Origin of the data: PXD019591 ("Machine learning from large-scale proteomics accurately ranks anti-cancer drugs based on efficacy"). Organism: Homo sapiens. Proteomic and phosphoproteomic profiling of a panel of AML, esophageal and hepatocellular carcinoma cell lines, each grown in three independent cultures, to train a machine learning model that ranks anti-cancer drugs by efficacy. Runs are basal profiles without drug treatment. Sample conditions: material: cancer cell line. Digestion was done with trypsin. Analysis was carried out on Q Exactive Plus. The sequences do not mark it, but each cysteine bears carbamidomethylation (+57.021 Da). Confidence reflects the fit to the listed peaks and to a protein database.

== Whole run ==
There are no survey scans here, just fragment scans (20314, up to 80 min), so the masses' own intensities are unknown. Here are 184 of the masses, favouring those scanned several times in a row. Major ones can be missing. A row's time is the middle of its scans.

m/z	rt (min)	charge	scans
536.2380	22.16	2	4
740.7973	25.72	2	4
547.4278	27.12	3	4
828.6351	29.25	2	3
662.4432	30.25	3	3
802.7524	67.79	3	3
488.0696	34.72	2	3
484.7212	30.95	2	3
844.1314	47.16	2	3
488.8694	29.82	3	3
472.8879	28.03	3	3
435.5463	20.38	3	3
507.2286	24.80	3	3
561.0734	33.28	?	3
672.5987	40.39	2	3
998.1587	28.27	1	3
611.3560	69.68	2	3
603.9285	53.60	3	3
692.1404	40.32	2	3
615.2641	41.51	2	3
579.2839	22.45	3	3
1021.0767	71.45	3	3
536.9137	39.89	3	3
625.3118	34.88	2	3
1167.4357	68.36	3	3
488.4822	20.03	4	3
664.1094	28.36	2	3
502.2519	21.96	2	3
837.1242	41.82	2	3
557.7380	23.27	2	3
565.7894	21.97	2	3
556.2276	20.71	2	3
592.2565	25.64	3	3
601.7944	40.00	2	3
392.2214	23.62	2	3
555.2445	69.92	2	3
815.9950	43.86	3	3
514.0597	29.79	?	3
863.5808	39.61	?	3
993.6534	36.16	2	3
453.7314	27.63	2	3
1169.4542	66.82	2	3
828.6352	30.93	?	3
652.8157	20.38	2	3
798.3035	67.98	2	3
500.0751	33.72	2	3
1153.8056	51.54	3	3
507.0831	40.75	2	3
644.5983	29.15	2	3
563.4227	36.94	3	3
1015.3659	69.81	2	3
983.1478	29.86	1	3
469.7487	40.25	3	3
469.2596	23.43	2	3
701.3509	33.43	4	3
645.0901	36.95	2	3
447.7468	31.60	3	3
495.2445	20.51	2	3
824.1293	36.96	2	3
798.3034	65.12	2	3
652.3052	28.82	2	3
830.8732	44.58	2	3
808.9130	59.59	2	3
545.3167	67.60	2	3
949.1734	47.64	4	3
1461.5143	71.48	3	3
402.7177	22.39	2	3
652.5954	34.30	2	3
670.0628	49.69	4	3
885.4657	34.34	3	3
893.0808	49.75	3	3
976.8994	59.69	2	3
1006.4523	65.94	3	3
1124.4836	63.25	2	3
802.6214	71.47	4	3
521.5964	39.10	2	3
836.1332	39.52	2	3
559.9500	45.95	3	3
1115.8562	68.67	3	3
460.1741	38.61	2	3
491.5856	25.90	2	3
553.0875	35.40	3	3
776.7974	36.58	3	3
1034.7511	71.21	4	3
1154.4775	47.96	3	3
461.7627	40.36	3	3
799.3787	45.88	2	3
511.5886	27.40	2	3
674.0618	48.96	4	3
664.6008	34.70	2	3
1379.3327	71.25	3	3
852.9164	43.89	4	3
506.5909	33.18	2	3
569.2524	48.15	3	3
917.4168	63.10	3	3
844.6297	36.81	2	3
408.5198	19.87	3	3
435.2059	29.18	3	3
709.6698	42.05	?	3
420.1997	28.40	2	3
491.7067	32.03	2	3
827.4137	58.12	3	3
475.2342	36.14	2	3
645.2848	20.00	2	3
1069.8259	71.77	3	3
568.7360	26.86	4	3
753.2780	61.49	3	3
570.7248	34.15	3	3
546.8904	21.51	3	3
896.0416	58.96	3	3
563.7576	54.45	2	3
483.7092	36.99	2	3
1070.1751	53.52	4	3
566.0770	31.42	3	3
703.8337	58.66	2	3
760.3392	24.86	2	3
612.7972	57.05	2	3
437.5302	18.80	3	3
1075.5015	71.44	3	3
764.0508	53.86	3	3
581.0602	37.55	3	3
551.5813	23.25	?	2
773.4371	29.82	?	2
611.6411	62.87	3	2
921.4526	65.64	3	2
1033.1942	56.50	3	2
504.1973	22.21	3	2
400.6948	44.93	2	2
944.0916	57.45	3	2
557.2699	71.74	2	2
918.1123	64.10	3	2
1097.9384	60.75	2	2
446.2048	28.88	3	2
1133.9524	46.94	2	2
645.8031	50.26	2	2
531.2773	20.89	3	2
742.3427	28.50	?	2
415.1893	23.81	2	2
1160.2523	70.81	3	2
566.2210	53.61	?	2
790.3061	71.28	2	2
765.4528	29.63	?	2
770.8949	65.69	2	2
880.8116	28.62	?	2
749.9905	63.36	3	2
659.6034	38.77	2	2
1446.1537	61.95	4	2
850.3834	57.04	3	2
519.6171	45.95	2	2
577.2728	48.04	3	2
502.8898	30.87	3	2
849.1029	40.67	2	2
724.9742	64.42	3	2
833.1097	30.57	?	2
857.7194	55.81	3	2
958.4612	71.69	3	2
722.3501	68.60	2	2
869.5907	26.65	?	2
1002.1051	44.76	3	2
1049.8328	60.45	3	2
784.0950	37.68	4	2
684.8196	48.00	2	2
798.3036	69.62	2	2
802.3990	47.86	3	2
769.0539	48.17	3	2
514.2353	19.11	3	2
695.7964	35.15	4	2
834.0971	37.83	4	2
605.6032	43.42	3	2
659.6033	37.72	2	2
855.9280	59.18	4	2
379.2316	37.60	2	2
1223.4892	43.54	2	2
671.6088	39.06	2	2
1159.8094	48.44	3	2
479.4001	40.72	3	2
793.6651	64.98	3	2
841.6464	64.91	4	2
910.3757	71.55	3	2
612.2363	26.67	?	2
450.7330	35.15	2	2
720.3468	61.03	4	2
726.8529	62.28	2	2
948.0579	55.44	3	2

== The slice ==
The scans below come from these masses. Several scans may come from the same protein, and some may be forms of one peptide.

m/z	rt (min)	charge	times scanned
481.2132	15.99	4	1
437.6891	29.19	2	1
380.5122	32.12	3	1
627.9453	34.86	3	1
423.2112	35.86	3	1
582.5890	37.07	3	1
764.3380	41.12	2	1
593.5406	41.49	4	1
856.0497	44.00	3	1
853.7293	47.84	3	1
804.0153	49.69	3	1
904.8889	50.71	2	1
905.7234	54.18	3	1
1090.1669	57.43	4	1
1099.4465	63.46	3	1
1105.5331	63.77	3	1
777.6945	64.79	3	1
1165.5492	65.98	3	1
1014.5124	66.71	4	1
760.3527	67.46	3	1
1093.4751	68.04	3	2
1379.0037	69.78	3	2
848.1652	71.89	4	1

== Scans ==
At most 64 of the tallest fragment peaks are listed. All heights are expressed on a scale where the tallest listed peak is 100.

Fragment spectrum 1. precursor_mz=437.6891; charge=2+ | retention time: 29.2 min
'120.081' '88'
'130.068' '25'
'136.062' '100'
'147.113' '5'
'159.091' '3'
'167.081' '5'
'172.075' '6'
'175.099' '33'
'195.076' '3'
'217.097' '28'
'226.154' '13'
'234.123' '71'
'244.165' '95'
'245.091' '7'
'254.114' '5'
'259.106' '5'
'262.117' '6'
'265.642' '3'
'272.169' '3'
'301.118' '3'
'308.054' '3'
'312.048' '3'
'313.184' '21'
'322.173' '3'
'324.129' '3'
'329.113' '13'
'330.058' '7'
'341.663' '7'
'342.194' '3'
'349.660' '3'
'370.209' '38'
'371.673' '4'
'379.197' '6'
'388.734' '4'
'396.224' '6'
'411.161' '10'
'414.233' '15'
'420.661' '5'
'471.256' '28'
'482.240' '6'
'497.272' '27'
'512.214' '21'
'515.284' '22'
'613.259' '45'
Annotation:
- 147.113: y1 +K
- 244.165: y2 +P
- 411.161: y3 +S[+79.9663]
- 512.214: y4 +T
- 613.259: y5 +T
- 262.117: b2 +NF
- 226.154: y2-H2O
- 313.184: y3-H3PO4
- 414.233: y4-H3PO4
- 515.284: y5-H3PO4
- 245.091: b2-NH3
- 234.123: a2
- 120.081: F immonium
Top hit: NFTTS[+79.9663]PK
Posterior probability: 99%

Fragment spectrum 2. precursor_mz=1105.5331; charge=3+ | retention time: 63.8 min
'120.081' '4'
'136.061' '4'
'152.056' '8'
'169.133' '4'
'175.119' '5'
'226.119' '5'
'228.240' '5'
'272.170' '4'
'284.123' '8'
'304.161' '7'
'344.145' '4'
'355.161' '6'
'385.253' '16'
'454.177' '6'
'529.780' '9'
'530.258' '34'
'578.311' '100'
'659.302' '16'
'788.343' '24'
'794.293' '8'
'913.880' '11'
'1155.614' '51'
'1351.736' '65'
Annotation:
- 175.119: y1 +R
- 272.170: y2 +P
- 385.253: y3 +L
- 529.780: y9^2+
- 1155.614: y10 +P
- 578.311: y10^2+
- 1351.736: y12 +PV
- 226.119: PQ internal
- 284.123: PEG internal
Top hit: LTDPKEDPIY[+79.9663]DEPEGLAPVPPQGLYDLPR
Posterior probability: 35%
Alternative assignments: LT[+79.9663]DPKEDPIYDEPEGLAPVPPQGLYDLPR (25%)
Too few site-determining ions to place the modification firmly.

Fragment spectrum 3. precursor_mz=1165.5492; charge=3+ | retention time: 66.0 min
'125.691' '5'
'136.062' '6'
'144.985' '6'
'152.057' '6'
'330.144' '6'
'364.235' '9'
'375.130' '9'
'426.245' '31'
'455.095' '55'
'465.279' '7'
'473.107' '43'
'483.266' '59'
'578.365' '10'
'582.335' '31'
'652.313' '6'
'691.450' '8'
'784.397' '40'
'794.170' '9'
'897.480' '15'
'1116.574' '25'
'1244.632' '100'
Annotation:
- 426.245: y4
- 483.266: y5 +G
- 582.335: y6 +V
- 784.397: y8 +SD
- 897.480: y9 +I
- 1244.632: y12 +PSY
- 364.235: b3 +ILH
- 465.279: b4 +T
- 578.365: b5 +L
- 691.450: b6 +L
Top hit: ILHTLLAS[+79.9663]GEDALDFTQESEPSYISDVGPPGR
Posterior probability: 40%
Alternative assignments: ILHTLLASGEDALDFTQES[+79.9663]EPSYISDVGPPGR (35%); ILHTLLASGEDALDFT[+79.9663]QESEPSYISDVGPPGR (10%)
Too few site-determining ions to place the modification firmly.

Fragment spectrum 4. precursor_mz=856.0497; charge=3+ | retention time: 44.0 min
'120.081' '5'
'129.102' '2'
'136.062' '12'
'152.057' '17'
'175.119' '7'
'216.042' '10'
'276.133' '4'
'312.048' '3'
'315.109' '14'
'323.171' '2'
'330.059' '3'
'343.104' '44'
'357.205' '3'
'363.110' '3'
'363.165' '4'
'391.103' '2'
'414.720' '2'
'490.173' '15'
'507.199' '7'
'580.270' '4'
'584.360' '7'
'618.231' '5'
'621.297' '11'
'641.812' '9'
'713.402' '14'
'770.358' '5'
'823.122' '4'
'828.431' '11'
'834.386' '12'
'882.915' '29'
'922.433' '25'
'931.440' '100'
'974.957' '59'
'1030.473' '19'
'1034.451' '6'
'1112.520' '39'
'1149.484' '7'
Annotation:
- 175.119: y1 +R
- 584.360: y5
- 713.402: y6 +E
- 357.205: y6^2+
- 828.431: y7 +D
- 414.720: y7^2+
- 641.812: y13^2+
- 770.358: y16^2+ +AGE
- 834.386: y18^2+ +GA
- 882.915: y19^2+ +P
- 931.440: y20^2+ +P
- 974.957: y21^2+ +S
- 1112.520: y23^2+ +FQ
- 343.104: b2 +VY[+79.9663]
- 490.173: b3 +F
- 618.231: b4 +Q
- 922.433: y20-H2O^2+
- 1030.473: y22-NH3^2+
- 315.109: a2
- 276.133: FQ internal
- 323.171: PPGA internal
- 363.110: Y[+79.9663]F-CO internal
- 363.165: FQS internal
- 391.103: Y[+79.9663]F internal
- 120.081: F immonium
- 216.042: Y(ph) immonium
Top hit: VY[+79.9663]FQSPPGAAGEGPGGADDEGPVRR
Posterior probability: 99%

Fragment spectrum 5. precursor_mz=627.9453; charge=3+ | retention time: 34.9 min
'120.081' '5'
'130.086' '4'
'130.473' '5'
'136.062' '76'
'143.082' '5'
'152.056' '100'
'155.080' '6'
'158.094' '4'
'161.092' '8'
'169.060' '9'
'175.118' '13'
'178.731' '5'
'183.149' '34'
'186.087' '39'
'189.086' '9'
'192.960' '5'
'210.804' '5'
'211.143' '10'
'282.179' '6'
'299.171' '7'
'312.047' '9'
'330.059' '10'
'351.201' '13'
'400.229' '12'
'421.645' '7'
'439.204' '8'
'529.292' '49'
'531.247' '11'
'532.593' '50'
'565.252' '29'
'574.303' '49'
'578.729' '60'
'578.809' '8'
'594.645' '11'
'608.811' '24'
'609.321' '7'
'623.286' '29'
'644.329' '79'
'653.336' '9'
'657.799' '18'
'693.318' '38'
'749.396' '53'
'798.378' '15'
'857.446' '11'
Annotation:
- 175.118: y1 +R
- 400.229: y3 +PQ
- 439.204: y7^2+
- 531.247: y9^2+ +PS
- 623.286: y11^2+ +PS
- 565.252: y15^3+
- 189.086: b2 +ST
- 158.094: y1-NH3
- 574.303: y11-H3PO4^2+
- 657.799: y12-H3PO4^2+
- 693.318: y13-H3PO4^2+
- 798.378: y15-H3PO4^2+
- 609.321: b13-H3PO4^2+
- 161.092: a2
- 282.179: PLA internal
Top hit: STPLAS[+79.9663]PSPSPGRS[+79.9663]PQR
Posterior probability: 80%
Alternative assignments: STPLAS[+79.9663]PSPS[+79.9663]PGRSPQR (15%)
Too few site-determining ions to place the modification firmly.

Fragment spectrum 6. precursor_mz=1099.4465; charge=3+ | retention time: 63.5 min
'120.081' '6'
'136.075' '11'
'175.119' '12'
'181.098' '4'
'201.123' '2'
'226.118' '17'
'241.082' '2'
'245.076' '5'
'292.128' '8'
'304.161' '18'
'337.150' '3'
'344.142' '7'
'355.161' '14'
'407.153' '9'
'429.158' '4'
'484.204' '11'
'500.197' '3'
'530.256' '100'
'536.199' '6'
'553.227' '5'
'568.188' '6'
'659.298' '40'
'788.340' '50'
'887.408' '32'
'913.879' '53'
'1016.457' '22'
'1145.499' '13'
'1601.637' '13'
Annotation:
- 175.119: y1 +R
- 304.161: y2 +E
- 530.256: y4 +PE
- 659.298: y5 +E
- 788.340: y6 +E
- 887.408: y7 +V
- 1016.457: y8 +E
- 1145.499: y9 +E
- 292.128: b2 +YQ
- 407.153: b3 +D
- 536.199: b4 +E
- 1601.637: y13-H3PO4
- 913.879: y15-H3PO4^2+
- 201.123: VT internal
- 226.118: PQ internal
- 245.076: DE internal
- 337.150: EPQ-H2O internal
- 344.142: DEV internal
- 355.161: EPQ internal
- 484.204: EPQE internal
- 120.081: F immonium
- 136.075: Y immonium
Top hit: YQDEVFGGFVTEPQEES[+79.9663]EEEVEEPEER
Posterior probability: 99%

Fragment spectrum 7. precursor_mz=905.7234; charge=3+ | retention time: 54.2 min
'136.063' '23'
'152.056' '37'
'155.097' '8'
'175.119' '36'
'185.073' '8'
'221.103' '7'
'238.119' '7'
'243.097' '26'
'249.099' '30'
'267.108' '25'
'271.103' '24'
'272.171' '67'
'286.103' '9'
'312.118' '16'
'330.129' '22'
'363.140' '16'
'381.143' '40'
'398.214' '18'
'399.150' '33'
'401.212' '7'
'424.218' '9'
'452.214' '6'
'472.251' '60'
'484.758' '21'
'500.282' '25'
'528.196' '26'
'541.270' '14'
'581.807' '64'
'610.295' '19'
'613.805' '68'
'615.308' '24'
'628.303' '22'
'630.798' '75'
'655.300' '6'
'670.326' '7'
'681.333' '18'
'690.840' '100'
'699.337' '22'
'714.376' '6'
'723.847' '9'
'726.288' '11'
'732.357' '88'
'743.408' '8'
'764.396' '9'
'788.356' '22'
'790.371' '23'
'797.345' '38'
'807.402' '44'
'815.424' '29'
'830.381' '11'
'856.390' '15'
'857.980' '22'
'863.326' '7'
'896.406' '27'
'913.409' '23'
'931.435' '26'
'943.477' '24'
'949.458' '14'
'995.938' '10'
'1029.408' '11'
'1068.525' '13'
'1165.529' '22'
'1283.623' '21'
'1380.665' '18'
Annotation:
- 175.119: y1 +R
- 272.171: y2 +P
- 401.212: y3 +E
- 500.282: y4 +V
- 615.308: y5 +D
- 714.376: y6 +V
- 815.424: y7 +T
- 943.477: y8 +Q
- 613.805: y11^2+ +PGE
- 1283.623: y12 +G
- 1380.665: y13 +P
- 690.840: y13^2+
- 732.357: y14-H3PO4^2+
- 1165.529: y22-NH3^2+
- 271.103: b3-H3PO4
Top hit: S[+79.9663]NSIDGSNVTVT[+79.9663]PGPGEQTVDVEPR
Posterior probability: 60%
Alternative assignments: SNS[+79.9663]IDGSNVTVT[+79.9663]PGPGEQTVDVEPR (20%); SNSIDGS[+79.9663]NVTVT[+79.9663]PGPGEQTVDVEPR (10%)
Too few site-determining ions to place the modification firmly.

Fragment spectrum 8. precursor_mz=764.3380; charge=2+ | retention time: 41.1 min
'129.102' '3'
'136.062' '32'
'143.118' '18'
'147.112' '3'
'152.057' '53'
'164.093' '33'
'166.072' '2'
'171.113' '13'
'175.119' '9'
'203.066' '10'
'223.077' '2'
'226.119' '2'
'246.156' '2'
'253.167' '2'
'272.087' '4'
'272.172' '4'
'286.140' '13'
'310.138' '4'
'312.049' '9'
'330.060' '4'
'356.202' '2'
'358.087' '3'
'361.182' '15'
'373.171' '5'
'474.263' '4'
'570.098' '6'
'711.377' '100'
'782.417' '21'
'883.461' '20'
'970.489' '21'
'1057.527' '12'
Annotation:
- 175.119: y1 +R
- 361.182: y3 +GE
- 474.263: y4 +L
- 171.113: b2 +GL
- 286.140: b3 +D
- 373.171: b4 +S
- 711.377: y7-H3PO4
- 782.417: y8-H3PO4
- 883.461: y9-H3PO4
- 970.489: y10-H3PO4
- 1057.527: y11-H3PO4
- 143.118: a2
- 203.066: DS internal
Top hit: GLDSSSTAPS[+79.9663]ALGER
Posterior probability: 99%

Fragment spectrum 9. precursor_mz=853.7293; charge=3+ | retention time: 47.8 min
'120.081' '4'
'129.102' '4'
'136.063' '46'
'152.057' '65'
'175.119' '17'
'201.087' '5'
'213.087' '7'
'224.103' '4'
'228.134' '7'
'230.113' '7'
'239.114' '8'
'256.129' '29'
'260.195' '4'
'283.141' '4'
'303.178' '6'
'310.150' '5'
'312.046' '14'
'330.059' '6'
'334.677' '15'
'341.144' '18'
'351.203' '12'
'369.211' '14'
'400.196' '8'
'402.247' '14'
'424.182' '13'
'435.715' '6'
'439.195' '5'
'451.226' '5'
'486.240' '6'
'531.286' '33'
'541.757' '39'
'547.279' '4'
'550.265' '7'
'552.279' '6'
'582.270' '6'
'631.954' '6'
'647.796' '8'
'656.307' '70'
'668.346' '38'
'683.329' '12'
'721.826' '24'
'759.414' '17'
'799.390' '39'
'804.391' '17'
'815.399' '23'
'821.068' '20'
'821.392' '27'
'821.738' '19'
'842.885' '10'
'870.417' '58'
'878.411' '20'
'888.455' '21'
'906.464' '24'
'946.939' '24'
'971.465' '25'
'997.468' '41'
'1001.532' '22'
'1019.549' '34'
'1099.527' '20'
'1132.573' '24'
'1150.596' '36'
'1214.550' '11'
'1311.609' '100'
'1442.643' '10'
Annotation:
- 175.119: y1 +R
- 303.178: y2 +Q
- 402.247: y3 +V
- 531.286: y4 +E
- 668.346: y5 +H
- 334.677: y5^2+
- 799.390: y6 +M
- 400.196: y6^2+
- 870.417: y7 +A
- 435.715: y7^2+
- 971.465: y8 +T
- 486.240: y8^2+
- 1099.527: y9 +Q
- 550.265: y9^2+
- 1214.550: y10 +D
- 1311.609: y11 +P
- 656.307: y11^2+
- 1442.643: y12 +M
- 721.826: y12^2+
- 842.885: y14^2+ +EL
- 878.411: y15^2+ +A
- 946.939: y16^2+ +H
- 997.468: y17^2+ +T
- 541.757: y9-NH3^2+
- 647.796: y11-NH3^2+
- 256.129: b3-H3PO4
- 369.211: b4-H3PO4
- 906.464: b9-H3PO4
- 1019.549: b10-H3PO4
- 1150.596: b11-H3PO4
- 821.068: prec-H3PO4^3+
- 201.087: AE internal
- 213.087: PD internal
- 228.134: VQ internal
- 230.113: QT internal
- 239.114: TH internal
- 310.150: THA internal
- 341.144: PDQ internal
- 439.195: THAE internal
- 451.226: HAEL internal
Top hit: SS[+79.9663]VLVTHAELMPDQTAMHEVQR
Posterior probability: 70%
Alternative assignments: S[+79.9663]SVLVTHAELMPDQTAMHEVQR (25%)
Too few site-determining ions to place the modification firmly.

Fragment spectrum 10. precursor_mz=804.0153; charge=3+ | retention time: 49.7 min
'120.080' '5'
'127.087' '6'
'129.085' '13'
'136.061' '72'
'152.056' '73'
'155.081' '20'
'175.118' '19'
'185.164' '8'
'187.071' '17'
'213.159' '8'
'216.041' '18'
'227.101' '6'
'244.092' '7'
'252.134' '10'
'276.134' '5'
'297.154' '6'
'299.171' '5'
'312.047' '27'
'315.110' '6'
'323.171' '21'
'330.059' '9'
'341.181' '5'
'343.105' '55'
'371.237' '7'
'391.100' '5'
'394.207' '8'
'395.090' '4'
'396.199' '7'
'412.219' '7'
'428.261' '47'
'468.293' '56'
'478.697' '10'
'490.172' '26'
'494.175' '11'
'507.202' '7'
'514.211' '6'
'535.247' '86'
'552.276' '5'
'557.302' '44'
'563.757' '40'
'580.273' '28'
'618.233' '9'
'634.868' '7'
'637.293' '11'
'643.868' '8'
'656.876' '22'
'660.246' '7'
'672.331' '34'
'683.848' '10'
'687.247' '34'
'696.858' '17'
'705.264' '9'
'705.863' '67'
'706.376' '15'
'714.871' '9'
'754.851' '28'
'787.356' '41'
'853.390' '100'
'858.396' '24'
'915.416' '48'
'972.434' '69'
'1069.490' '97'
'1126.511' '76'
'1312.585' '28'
Against scan 4, this peptide measures about 156.10 Da lighter. Shared peaks include that scan's b2, b3, b4 and y1. Moved by the same mass, divided by the ion's charge: that scan's y5 to 428.261 (y4 here), y6 to 557.302 (y5 here), y7 to 672.331 (y6 here), y13^2+ to 563.757 (y12^2+ here), y20^2+ to 853.390 (y19^2+ here).
Annotation:
- 175.118: y1 +R
- 371.237: y3 +PV
- 428.261: y4 +G
- 557.302: y5 +E
- 672.331: y6 +D
- 787.356: y7 +D
- 858.396: y8 +A
- 915.416: y9 +G
- 972.434: y10 +G
- 1069.490: y11 +P
- 535.247: y11^2+
- 1126.511: y12 +G
- 563.757: y12^2+
- 1312.585: y14 +GE
- 853.390: y19^2+
- 343.105: b2 +VY[+79.9663]
- 490.172: b3 +F
- 618.233: b4 +Q
- 705.264: b5 +S
- 129.085: y2-NH3^2+
- 687.247: b5-H2O
- 315.110: a2
- 127.087: PG-CO internal
- 155.081: PG internal
- 187.071: GE internal
- 244.092: GEG internal
- 252.134: PPG internal
- 276.134: FQ internal
- 297.154: PGAA internal
- 323.171: PPGA internal
- 394.207: PPGAA internal
- 120.080: F immonium
- 216.041: Y(ph) immonium
Top hit: VY[+79.9663]FQSPPGAAGEGPGGADDEGPVR
Posterior probability: 99%

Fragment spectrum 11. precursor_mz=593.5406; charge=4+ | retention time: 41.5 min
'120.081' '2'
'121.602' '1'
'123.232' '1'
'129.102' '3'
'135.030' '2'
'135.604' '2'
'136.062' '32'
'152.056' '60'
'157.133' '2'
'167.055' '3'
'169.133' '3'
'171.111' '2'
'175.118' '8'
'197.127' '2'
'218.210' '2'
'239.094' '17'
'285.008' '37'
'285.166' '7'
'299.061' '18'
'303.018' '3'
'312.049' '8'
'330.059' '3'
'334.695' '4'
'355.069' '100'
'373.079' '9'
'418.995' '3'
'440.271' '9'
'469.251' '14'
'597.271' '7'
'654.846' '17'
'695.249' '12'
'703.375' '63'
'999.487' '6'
Annotation:
- 175.118: y1 +R
- 440.271: y3 +KH
- 334.695: y5^2+ +ID
- 999.487: y8 +SED
- 654.846: y11^2+ +PVL
- 703.375: y12^2+ +P
- 469.251: y12^3+
- 285.166: b2 +RQ
- 695.249: b5 +S[+79.9663]EN
- 597.271: b5-H3PO4
Top hit: RQS[+79.9663]ENISAPPVLSEDIDKHR
Posterior probability: 90%

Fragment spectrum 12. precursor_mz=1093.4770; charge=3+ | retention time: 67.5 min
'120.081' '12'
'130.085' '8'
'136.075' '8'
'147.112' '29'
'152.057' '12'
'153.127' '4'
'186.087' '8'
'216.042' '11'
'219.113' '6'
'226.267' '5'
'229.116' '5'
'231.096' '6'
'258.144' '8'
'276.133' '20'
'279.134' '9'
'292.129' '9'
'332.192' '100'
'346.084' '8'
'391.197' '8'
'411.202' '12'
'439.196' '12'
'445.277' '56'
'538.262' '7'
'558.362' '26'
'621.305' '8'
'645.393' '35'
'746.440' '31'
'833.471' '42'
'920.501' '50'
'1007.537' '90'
Annotation:
- 147.112: y1 +K
- 332.192: y3 +GQ
- 445.277: y4 +L
- 558.362: y5 +L
- 645.393: y6 +S
- 746.440: y7 +T
- 833.471: y8 +S
- 920.501: y9 +S
- 1007.537: y10 +S
- 219.113: b2 +FA
- 276.133: b3 +G
- 439.196: b4 +Y
- 538.262: b5 +V
- 130.085: y1-NH3
- 258.144: y2-NH3
- 621.305: b6-H2O
- 411.202: a4
- 186.087: GQ internal
- 231.096: TE internal
- 292.129: AGY internal
- 391.197: AGYV internal
- 120.081: F immonium
- 136.075: Y immonium
Top hit: FAGYVTS[+79.9663]IAATELEDDDDDYSSSTSLLGQK
Posterior probability: 45%
Alternative assignments: FAGYVTSIAAT[+79.9663]ELEDDDDDYSSSTSLLGQK (25%); FAGYVT[+79.9663]SIAATELEDDDDDYSSSTSLLGQK (15%)
Too few site-determining ions to place the modification firmly.

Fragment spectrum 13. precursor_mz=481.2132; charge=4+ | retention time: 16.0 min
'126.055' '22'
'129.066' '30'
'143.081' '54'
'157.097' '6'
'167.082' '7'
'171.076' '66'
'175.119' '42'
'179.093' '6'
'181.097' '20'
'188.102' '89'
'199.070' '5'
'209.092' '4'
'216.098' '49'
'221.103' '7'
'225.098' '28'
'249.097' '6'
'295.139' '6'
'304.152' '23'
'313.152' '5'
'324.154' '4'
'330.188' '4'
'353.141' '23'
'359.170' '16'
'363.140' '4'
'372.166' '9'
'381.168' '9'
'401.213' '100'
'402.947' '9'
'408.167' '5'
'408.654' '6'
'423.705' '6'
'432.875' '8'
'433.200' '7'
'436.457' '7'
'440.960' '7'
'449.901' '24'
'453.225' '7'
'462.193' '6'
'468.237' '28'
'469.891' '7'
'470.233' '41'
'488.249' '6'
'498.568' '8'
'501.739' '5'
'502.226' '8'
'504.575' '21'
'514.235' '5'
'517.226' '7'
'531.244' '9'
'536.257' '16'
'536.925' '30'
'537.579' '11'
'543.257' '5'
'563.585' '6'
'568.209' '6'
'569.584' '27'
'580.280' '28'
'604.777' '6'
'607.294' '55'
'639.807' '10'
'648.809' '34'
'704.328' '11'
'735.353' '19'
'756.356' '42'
Annotation:
- 175.119: y1 +R
- 401.213: y3 +PE
- 568.209: y4 +S[+79.9663]
- 353.141: y5^2+ +H
- 517.226: y8^2+ +SIQ
- 569.584: y14^3+
- 216.098: b2 +NT
- 313.152: b3 +P
- 470.233: y4-H3PO4
- 607.294: y5-H3PO4
- 304.152: y5-H3PO4^2+
- 735.353: y6-H3PO4
- 408.167: y6-H2O^2+
- 408.654: y6-NH3^2+
- 468.237: y8-H3PO4^2+
- 580.280: y10-H3PO4^2+
- 648.809: y11-H3PO4^2+
- 756.356: y13-H3PO4^2+
- 199.070: b2-NH3
- 295.139: b3-H2O
- 188.102: a2
- 225.098: HS internal
Top hit: NTPSQHSHSIQHS[+79.9663]PER
Posterior probability: 99%

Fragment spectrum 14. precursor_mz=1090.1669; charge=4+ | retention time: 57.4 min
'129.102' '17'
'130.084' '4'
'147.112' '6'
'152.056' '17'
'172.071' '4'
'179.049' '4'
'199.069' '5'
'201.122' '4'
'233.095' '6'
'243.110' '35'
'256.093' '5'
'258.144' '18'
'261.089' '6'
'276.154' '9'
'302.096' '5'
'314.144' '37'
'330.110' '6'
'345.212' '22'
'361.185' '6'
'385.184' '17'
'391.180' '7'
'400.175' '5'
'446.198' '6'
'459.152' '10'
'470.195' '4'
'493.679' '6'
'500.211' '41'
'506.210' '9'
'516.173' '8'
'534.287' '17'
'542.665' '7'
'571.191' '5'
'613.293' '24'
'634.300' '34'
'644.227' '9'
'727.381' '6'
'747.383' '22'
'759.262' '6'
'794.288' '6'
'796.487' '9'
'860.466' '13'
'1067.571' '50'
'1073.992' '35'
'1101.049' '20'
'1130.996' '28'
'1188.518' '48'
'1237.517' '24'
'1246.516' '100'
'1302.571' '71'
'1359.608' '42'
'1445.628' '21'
Annotation:
- 147.112: y1 +K
- 276.154: y2 +E
- 391.180: y3 +D
- 506.210: y4 +D
- 634.300: y5 +K
- 747.383: y6 +I
- 860.466: y7 +L
- 1073.992: y18^2+
- 1246.516: y21^2+ +DDD
- 1359.608: y23^2+ +LL
- 1445.628: y25^2+ +GD
- 261.089: b2 +ME
- 129.102: y1-H2O
- 130.084: y1-NH3
- 258.144: y2-H2O
- 1237.517: y21-H2O^2+
- 330.110: b3-H3PO4
- 459.152: b4-H3PO4
- 516.173: b5-H3PO4
- 644.227: b7-H3PO4
- 759.262: b8-H3PO4
- 233.095: a2
- 302.096: ADD internal
Top hit: MES[+79.9663]EGGADDS[+79.9663]AEEGDLLDDDDNEDRGDDQLELIKDDEK
Posterior probability: 90%

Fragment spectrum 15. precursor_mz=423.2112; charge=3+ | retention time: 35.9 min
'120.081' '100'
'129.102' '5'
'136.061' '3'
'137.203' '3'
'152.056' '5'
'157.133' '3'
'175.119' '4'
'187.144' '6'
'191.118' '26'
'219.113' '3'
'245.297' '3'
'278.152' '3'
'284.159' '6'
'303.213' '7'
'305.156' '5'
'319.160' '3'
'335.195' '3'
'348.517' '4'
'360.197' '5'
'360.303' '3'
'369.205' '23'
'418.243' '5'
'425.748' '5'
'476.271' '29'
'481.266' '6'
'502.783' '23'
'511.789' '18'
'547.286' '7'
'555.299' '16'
Annotation:
- 303.213: y2 +RK
- 418.243: y3 +D
- 555.299: y4 +H
- 278.152: y4^2+
- 219.113: b2 +FA
- 129.102: y1-H2O
- 369.205: y6-H3PO4^2+
- 425.748: y7-H3PO4^2+
- 476.271: y8-H3PO4^2+
- 511.789: y9-H3PO4^2+
- 191.118: a2
- 120.081: F immonium
Top hit: FATLS[+79.9663]LHDRK
Posterior probability: 99%

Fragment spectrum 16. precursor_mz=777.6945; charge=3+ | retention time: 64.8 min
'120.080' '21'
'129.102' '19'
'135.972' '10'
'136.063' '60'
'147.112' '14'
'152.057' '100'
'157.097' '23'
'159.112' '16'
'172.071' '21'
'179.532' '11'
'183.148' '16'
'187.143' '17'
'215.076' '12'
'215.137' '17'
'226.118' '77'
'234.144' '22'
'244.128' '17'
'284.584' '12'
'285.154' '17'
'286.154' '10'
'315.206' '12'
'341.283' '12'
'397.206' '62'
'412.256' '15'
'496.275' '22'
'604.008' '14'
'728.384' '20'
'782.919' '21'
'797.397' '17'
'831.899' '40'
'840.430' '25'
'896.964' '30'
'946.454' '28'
Annotation:
- 147.112: y1 +K
- 234.144: y2 +S
- 397.206: y3 +Y
- 496.275: y4 +V
- 157.097: b2 +VG
- 244.128: b3 +S
- 831.899: y14-H3PO4^2+
- 226.118: b3-H2O
- 129.102: a2
- 120.080: F immonium
Top hit: VGSVLDSRVS[+79.9663]VDS[+79.9663]NLFVYSK
Posterior probability: 40%
Alternative assignments: VGSVLDS[+79.9663]RVSVDS[+79.9663]NLFVYSK (25%); VGSVLDS[+79.9663]RVS[+79.9663]VDSNLFVYSK (20%)
Too few site-determining ions to place the modification firmly.

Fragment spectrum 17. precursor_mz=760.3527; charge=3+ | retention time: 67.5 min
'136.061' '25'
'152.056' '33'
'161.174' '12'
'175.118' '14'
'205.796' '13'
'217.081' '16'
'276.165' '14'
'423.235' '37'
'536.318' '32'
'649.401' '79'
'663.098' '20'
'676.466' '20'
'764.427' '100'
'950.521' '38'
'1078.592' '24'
Annotation:
- 175.118: y1 +R
- 276.165: y2 +T
- 423.235: y3 +F
- 536.318: y4 +I
- 649.401: y5 +L
- 764.427: y6 +D
- 950.521: y8 +SV
- 1078.592: y9 +Q
- 217.081: b2 +DT
Top hit: DTSSS[+79.9663]PTTGSTVQSVDLIFTR
Posterior probability: 40%
Alternative assignments: DTS[+79.9663]SSPTTGSTVQSVDLIFTR (10%); DTSS[+79.9663]SPTTGSTVQSVDLIFTR (10%); DTSSSPTTGS[+79.9663]TVQSVDLIFTR (10%)
Too few site-determining ions to place the modification firmly.

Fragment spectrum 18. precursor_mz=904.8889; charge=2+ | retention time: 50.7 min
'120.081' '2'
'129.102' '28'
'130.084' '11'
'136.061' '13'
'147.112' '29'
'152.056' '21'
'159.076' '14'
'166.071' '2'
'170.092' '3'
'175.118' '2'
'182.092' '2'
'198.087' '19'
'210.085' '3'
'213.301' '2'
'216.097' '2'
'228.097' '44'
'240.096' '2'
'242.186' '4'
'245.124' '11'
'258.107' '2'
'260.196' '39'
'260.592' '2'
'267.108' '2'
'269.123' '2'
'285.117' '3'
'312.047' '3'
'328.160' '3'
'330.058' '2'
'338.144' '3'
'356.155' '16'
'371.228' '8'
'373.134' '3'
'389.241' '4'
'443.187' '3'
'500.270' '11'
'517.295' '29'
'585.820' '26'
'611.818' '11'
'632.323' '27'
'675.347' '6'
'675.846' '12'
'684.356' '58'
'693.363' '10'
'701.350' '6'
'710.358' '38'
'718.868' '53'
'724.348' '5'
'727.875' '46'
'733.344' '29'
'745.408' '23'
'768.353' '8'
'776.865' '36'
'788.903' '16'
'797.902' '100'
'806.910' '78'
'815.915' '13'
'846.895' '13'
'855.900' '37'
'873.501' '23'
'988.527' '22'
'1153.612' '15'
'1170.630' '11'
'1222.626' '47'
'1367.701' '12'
Annotation:
- 147.112: y1 +K
- 260.196: y2 +L
- 389.241: y3 +E
- 517.295: y4 +Q
- 632.323: y5 +D
- 745.408: y6 +L
- 873.501: y7 +K
- 988.527: y8 +D
- 159.076: b2 +SA
- 129.102: y1-H2O
- 130.084: y1-NH3
- 242.186: y2-H2O
- 371.228: y3-H2O
- 500.270: y4-NH3
- 1170.630: y10-H3PO4
- 585.820: y10-H3PO4^2+
- 693.363: y12-H3PO4^2+
- 733.344: y12-H2O^2+
- 776.865: y13-H3PO4^2+
- 228.097: b3-H3PO4
- 356.155: b4-H3PO4
- 443.187: b5-H3PO4
- 855.900: prec-H3PO4^2+
- 198.087: QS-H2O internal
- 216.097: QS internal
- 240.096: QE-H2O internal
- 258.107: QE internal
- 373.134: DQE internal
Top hit: SAS[+79.9663]QSS[+79.9663]LDKLDQELK
Posterior probability: 65%
Alternative assignments: SASQS[+79.9663]S[+79.9663]LDKLDQELK (30%)
Too few site-determining ions to place the modification firmly.

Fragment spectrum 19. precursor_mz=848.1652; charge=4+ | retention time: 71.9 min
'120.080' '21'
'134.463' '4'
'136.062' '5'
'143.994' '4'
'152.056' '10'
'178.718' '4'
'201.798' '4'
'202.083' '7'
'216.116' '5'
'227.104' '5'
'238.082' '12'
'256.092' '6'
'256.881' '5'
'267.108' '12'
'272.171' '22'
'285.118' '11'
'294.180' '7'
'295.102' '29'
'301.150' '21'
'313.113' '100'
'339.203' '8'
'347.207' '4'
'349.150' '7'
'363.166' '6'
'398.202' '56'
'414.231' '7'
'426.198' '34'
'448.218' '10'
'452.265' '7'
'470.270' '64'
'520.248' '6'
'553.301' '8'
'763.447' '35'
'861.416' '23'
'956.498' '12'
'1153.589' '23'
Annotation:
- 272.171: y2 +PR
- 470.270: y4 +PT
- 861.416: y7 +PLT[+79.9663]
- 256.092: b3 +[-17.0265]-QGS
- 313.113: b4 +G
- 426.198: b5 +L
- 452.265: y4-H2O
- 763.447: y7-H3PO4
- 956.498: y18-H3PO4^2+
- 1153.589: y22-H3PO4^2+
- 238.082: b3-H2O
- 295.102: b4-H2O
- 285.118: a4
- 398.202: a5
- 202.083: SN internal
- 301.150: SNV internal
- 339.203: PQL internal
- 349.150: FSN internal
- 414.231: SNVL internal
- 448.218: FSNV internal
- 120.080: F immonium
Top hit: [-17.0265]-QGSGLFSNVLISGHGPGAHPQLPLT[+79.9663]PLT[+79.9663]PTPR
Posterior probability: 85%

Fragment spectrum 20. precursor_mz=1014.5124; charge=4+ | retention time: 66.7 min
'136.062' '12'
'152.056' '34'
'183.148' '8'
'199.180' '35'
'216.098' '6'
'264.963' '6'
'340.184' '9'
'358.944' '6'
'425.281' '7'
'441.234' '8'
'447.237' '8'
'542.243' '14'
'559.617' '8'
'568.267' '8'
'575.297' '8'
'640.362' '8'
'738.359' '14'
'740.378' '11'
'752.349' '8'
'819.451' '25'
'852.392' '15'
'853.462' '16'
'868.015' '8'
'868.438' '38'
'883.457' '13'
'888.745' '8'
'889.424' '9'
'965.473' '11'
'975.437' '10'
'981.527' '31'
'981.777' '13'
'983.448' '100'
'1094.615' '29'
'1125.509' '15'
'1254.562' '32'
Annotation:
- 447.237: y3 +HYK
- 575.297: y4 +Q
- 738.359: y5 +Y
- 852.392: y6 +N
- 965.473: y7 +L
- 1125.509: y8 +C
- 1254.562: y9 +E
- 983.448: y16^2+
- 888.745: y23^3+
- 425.281: b4
- 853.462: b8
- 1094.615: b10 +LQ
- 199.180: a2
- 216.098: SQ internal
- 340.184: PLE internal
- 441.234: PTLE internal
- 542.243: PLESD internal
Top hit: IIPTLEEGLQLPSPTATSQLPLESDAVECLNYQHYK
Posterior probability: 90%

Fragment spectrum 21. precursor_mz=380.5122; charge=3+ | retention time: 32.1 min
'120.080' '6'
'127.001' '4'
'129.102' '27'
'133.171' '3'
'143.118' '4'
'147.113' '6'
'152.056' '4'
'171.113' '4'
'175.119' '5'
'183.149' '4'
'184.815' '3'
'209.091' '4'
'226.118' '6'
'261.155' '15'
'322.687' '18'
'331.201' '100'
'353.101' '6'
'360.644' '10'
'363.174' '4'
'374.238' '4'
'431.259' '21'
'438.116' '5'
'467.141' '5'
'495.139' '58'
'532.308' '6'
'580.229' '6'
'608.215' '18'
Annotation:
- 147.113: y1 +K
- 261.155: y2 +N
- 374.238: y3 +L
- 431.259: y4 +G
- 532.308: y5 +T
- 438.116: b3 +HY[+79.9663]G
- 495.139: b4 +G
- 608.215: b5 +L
- 129.102: y1-H2O
- 353.101: a2
- 467.141: a4
- 580.229: a5
Top hit: HY[+79.9663]GGLTGLNK
Posterior probability: 99%

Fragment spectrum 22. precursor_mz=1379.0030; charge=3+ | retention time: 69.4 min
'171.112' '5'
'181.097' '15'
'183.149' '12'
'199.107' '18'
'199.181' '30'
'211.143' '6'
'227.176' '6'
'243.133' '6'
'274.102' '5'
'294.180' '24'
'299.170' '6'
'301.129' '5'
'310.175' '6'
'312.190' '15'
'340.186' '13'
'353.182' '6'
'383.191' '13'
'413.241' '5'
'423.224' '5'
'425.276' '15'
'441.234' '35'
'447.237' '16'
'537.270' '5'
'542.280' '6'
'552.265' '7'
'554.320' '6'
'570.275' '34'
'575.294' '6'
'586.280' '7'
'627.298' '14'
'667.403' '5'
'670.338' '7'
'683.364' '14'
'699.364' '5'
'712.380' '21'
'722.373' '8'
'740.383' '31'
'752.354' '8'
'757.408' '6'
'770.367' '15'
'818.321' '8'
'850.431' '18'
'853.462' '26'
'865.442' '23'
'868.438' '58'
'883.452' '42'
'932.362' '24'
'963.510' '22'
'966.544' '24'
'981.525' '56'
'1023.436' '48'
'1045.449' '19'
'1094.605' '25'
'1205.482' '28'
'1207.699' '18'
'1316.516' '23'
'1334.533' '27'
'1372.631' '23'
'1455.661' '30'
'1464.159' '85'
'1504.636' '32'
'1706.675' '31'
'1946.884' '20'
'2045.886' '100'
Compared with scan 20, this peptide measures about 79.97 Da heavier. Shared peaks include that scan's b4, b8, b10, y3 and y4. Shifted by that mass: scan 20's y5 to 818.321, y6 to 932.362, y7 to 1045.449, y8 to 1205.482, y9 to 1334.533.
Annotation:
- 310.175: y2 +YK
- 447.237: y3 +H
- 575.294: y4 +Q
- 818.321: y5 +Y[+79.9663]
- 932.362: y6 +N
- 1045.449: y7 +L
- 1205.482: y8 +C
- 1334.533: y9 +E
- 1504.636: y11 +AV
- 1706.675: y13 +SD
- 2045.886: y16 +PLE
- 1023.436: y16^2+
- 1372.631: y23^2+
- 227.176: b2 +II
- 425.276: b4 +PT
- 667.403: b6 +LE
- 853.462: b8 +EG
- 966.544: b9 +L
- 1094.605: b10 +Q
- 1207.699: b11 +L
- 1316.516: y9-H2O
- 1455.661: y25-H2O^2+
- 199.181: a2
- 171.112: GL internal
- 181.097: PT-H2O internal
- 183.149: IP-CO internal
- 199.107: PT internal
- 211.143: IP internal
- 243.133: LE internal
- 274.102: SDA internal
- 294.180: IPT-H2O internal
- 299.170: GLQ internal
- 301.129: HY internal
- 312.190: IPT internal
- 340.186: PLE internal
- 383.191: PSPT internal
- 441.234: PTLE internal
- 570.275: PTLEE internal
- 586.280: PTATSQ internal
- 627.298: PTLEEG internal
Top hit: IIPTLEEGLQLPSPTATSQLPLESDAVECLNY[+79.9663]QHYK
Posterior probability: 99%

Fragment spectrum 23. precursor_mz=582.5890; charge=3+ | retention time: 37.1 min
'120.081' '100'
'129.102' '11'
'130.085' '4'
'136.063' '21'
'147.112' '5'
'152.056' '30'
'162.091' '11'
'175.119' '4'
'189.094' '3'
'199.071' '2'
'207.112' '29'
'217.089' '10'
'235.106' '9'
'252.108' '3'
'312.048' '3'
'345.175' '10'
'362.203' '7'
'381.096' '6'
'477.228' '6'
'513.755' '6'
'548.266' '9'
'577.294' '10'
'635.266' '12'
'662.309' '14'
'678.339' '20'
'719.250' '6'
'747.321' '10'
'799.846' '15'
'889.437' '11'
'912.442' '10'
Annotation:
- 147.112: y1 +K
- 362.203: y3 +QS
- 548.266: y5 +AD
- 662.309: y6 +N
- 889.437: y8 +NI
- 513.755: y9^2+ +H
- 799.846: y13^2+
- 235.106: b2 +FS
- 477.228: b4 +EI
- 635.266: b10^2+
- 129.102: y1-H2O
- 130.085: y1-NH3
- 345.175: y3-NH3
- 747.321: y12-H2O^2+
- 207.112: a2
- 252.108: HN internal
- 381.096: Y[+79.9663]H internal
- 120.081: F immonium
Top hit: FSEIY[+79.9663]HNINADQSK
Posterior probability: 95%

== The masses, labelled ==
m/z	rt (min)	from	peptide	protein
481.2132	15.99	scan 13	NTPSQHSHSIQHS[+79.9663]PER	BCLAF1
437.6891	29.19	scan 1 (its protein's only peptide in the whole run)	NFTTS[+79.9663]PK	USP4 (rests on one peptide)
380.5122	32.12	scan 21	HY[+79.9663]GGLTGLNK	PGAM1 (or a close relative)
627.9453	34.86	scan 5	STPLAS[+79.9663]PSPSPGRS[+79.9663]PQR (site uncertain)	AHCTF1
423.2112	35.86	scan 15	FATLS[+79.9663]LHDRK	WDR20
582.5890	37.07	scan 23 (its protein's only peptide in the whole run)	FSEIY[+79.9663]HNINADQSK	ARNT (rests on one peptide)
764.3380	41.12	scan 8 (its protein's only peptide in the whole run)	GLDSSSTAPS[+79.9663]ALGER	PER1 (rests on one peptide)
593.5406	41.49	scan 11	RQS[+79.9663]ENISAPPVLSEDIDKHR	DMXL2
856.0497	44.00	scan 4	VY[+79.9663]FQSPPGAAGEGPGGADDEGPVRR	PPP1R14B
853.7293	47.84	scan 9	SS[+79.9663]VLVTHAELMPDQTAMHEVQR (site uncertain)	DMXL2
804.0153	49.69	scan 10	VY[+79.9663]FQSPPGAAGEGPGGADDEGPVR	PPP1R14B
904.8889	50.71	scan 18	SAS[+79.9663]QSS[+79.9663]LDKLDQELK (site uncertain)	SPAG9
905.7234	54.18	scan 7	S[+79.9663]NSIDGSNVTVT[+79.9663]PGPGEQTVDVEPR (site uncertain)	TRERF1
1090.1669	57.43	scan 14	MES[+79.9663]EGGADDS[+79.9663]AEEGDLLDDDDNEDRGDDQLELIKDDEK	HNRNPC
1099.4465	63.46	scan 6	YQDEVFGGFVTEPQEES[+79.9663]EEEVEEPEER	G3BP1
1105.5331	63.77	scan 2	LTDPKEDPIY[+79.9663]DEPEGLAPVPPQGLYDLPR (only a guess)	DOK1, if the peptide is right
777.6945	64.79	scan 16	VGSVLDSRVS[+79.9663]VDS[+79.9663]NLFVYSK (site uncertain)	DMXL2
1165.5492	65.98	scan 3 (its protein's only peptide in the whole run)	ILHTLLAS[+79.9663]GEDALDFTQESEPSYISDVGPPGR (site uncertain)	NUP93 (rests on one peptide)
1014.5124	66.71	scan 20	IIPTLEEGLQLPSPTATSQLPLESDAVECLNYQHYK	HNRNPK
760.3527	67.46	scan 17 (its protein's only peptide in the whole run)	DTSSS[+79.9663]PTTGSTVQSVDLIFTR (only a guess)	RWDD2B, if the peptide is right (rests on one peptide)
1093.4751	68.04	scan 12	FAGYVTS[+79.9663]IAATELEDDDDDYSSSTSLLGQK (site uncertain)	SF3B1
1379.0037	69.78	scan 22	IIPTLEEGLQLPSPTATSQLPLESDAVECLNY[+79.9663]QHYK	HNRNPK
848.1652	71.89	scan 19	[-17.0265]-QGSGLFSNVLISGHGPGAHPQLPLT[+79.9663]PLT[+79.9663]PTPR	TRERF1

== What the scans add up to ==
- Scans 4 and 10: 2 peptides of Protein phosphatase 1 regulatory subunit 14B (PPP1R14B, Q96C90). These scans cover residues 28-52 of its 147 residues.
- Scans 7 and 19: 2 peptides of Transcriptional-regulating factor 1 (TRERF1, Q96PN7). These scans cover residues 719-750 and 756-780 of its 1200 residues.
- Scans 9, 11 and 16: 3 peptides of DmX-like protein 2 (DMXL2, Q8TDJ6). These scans cover residues 325-346, 1131-1150 and 2397-2416 of its 3036 residues.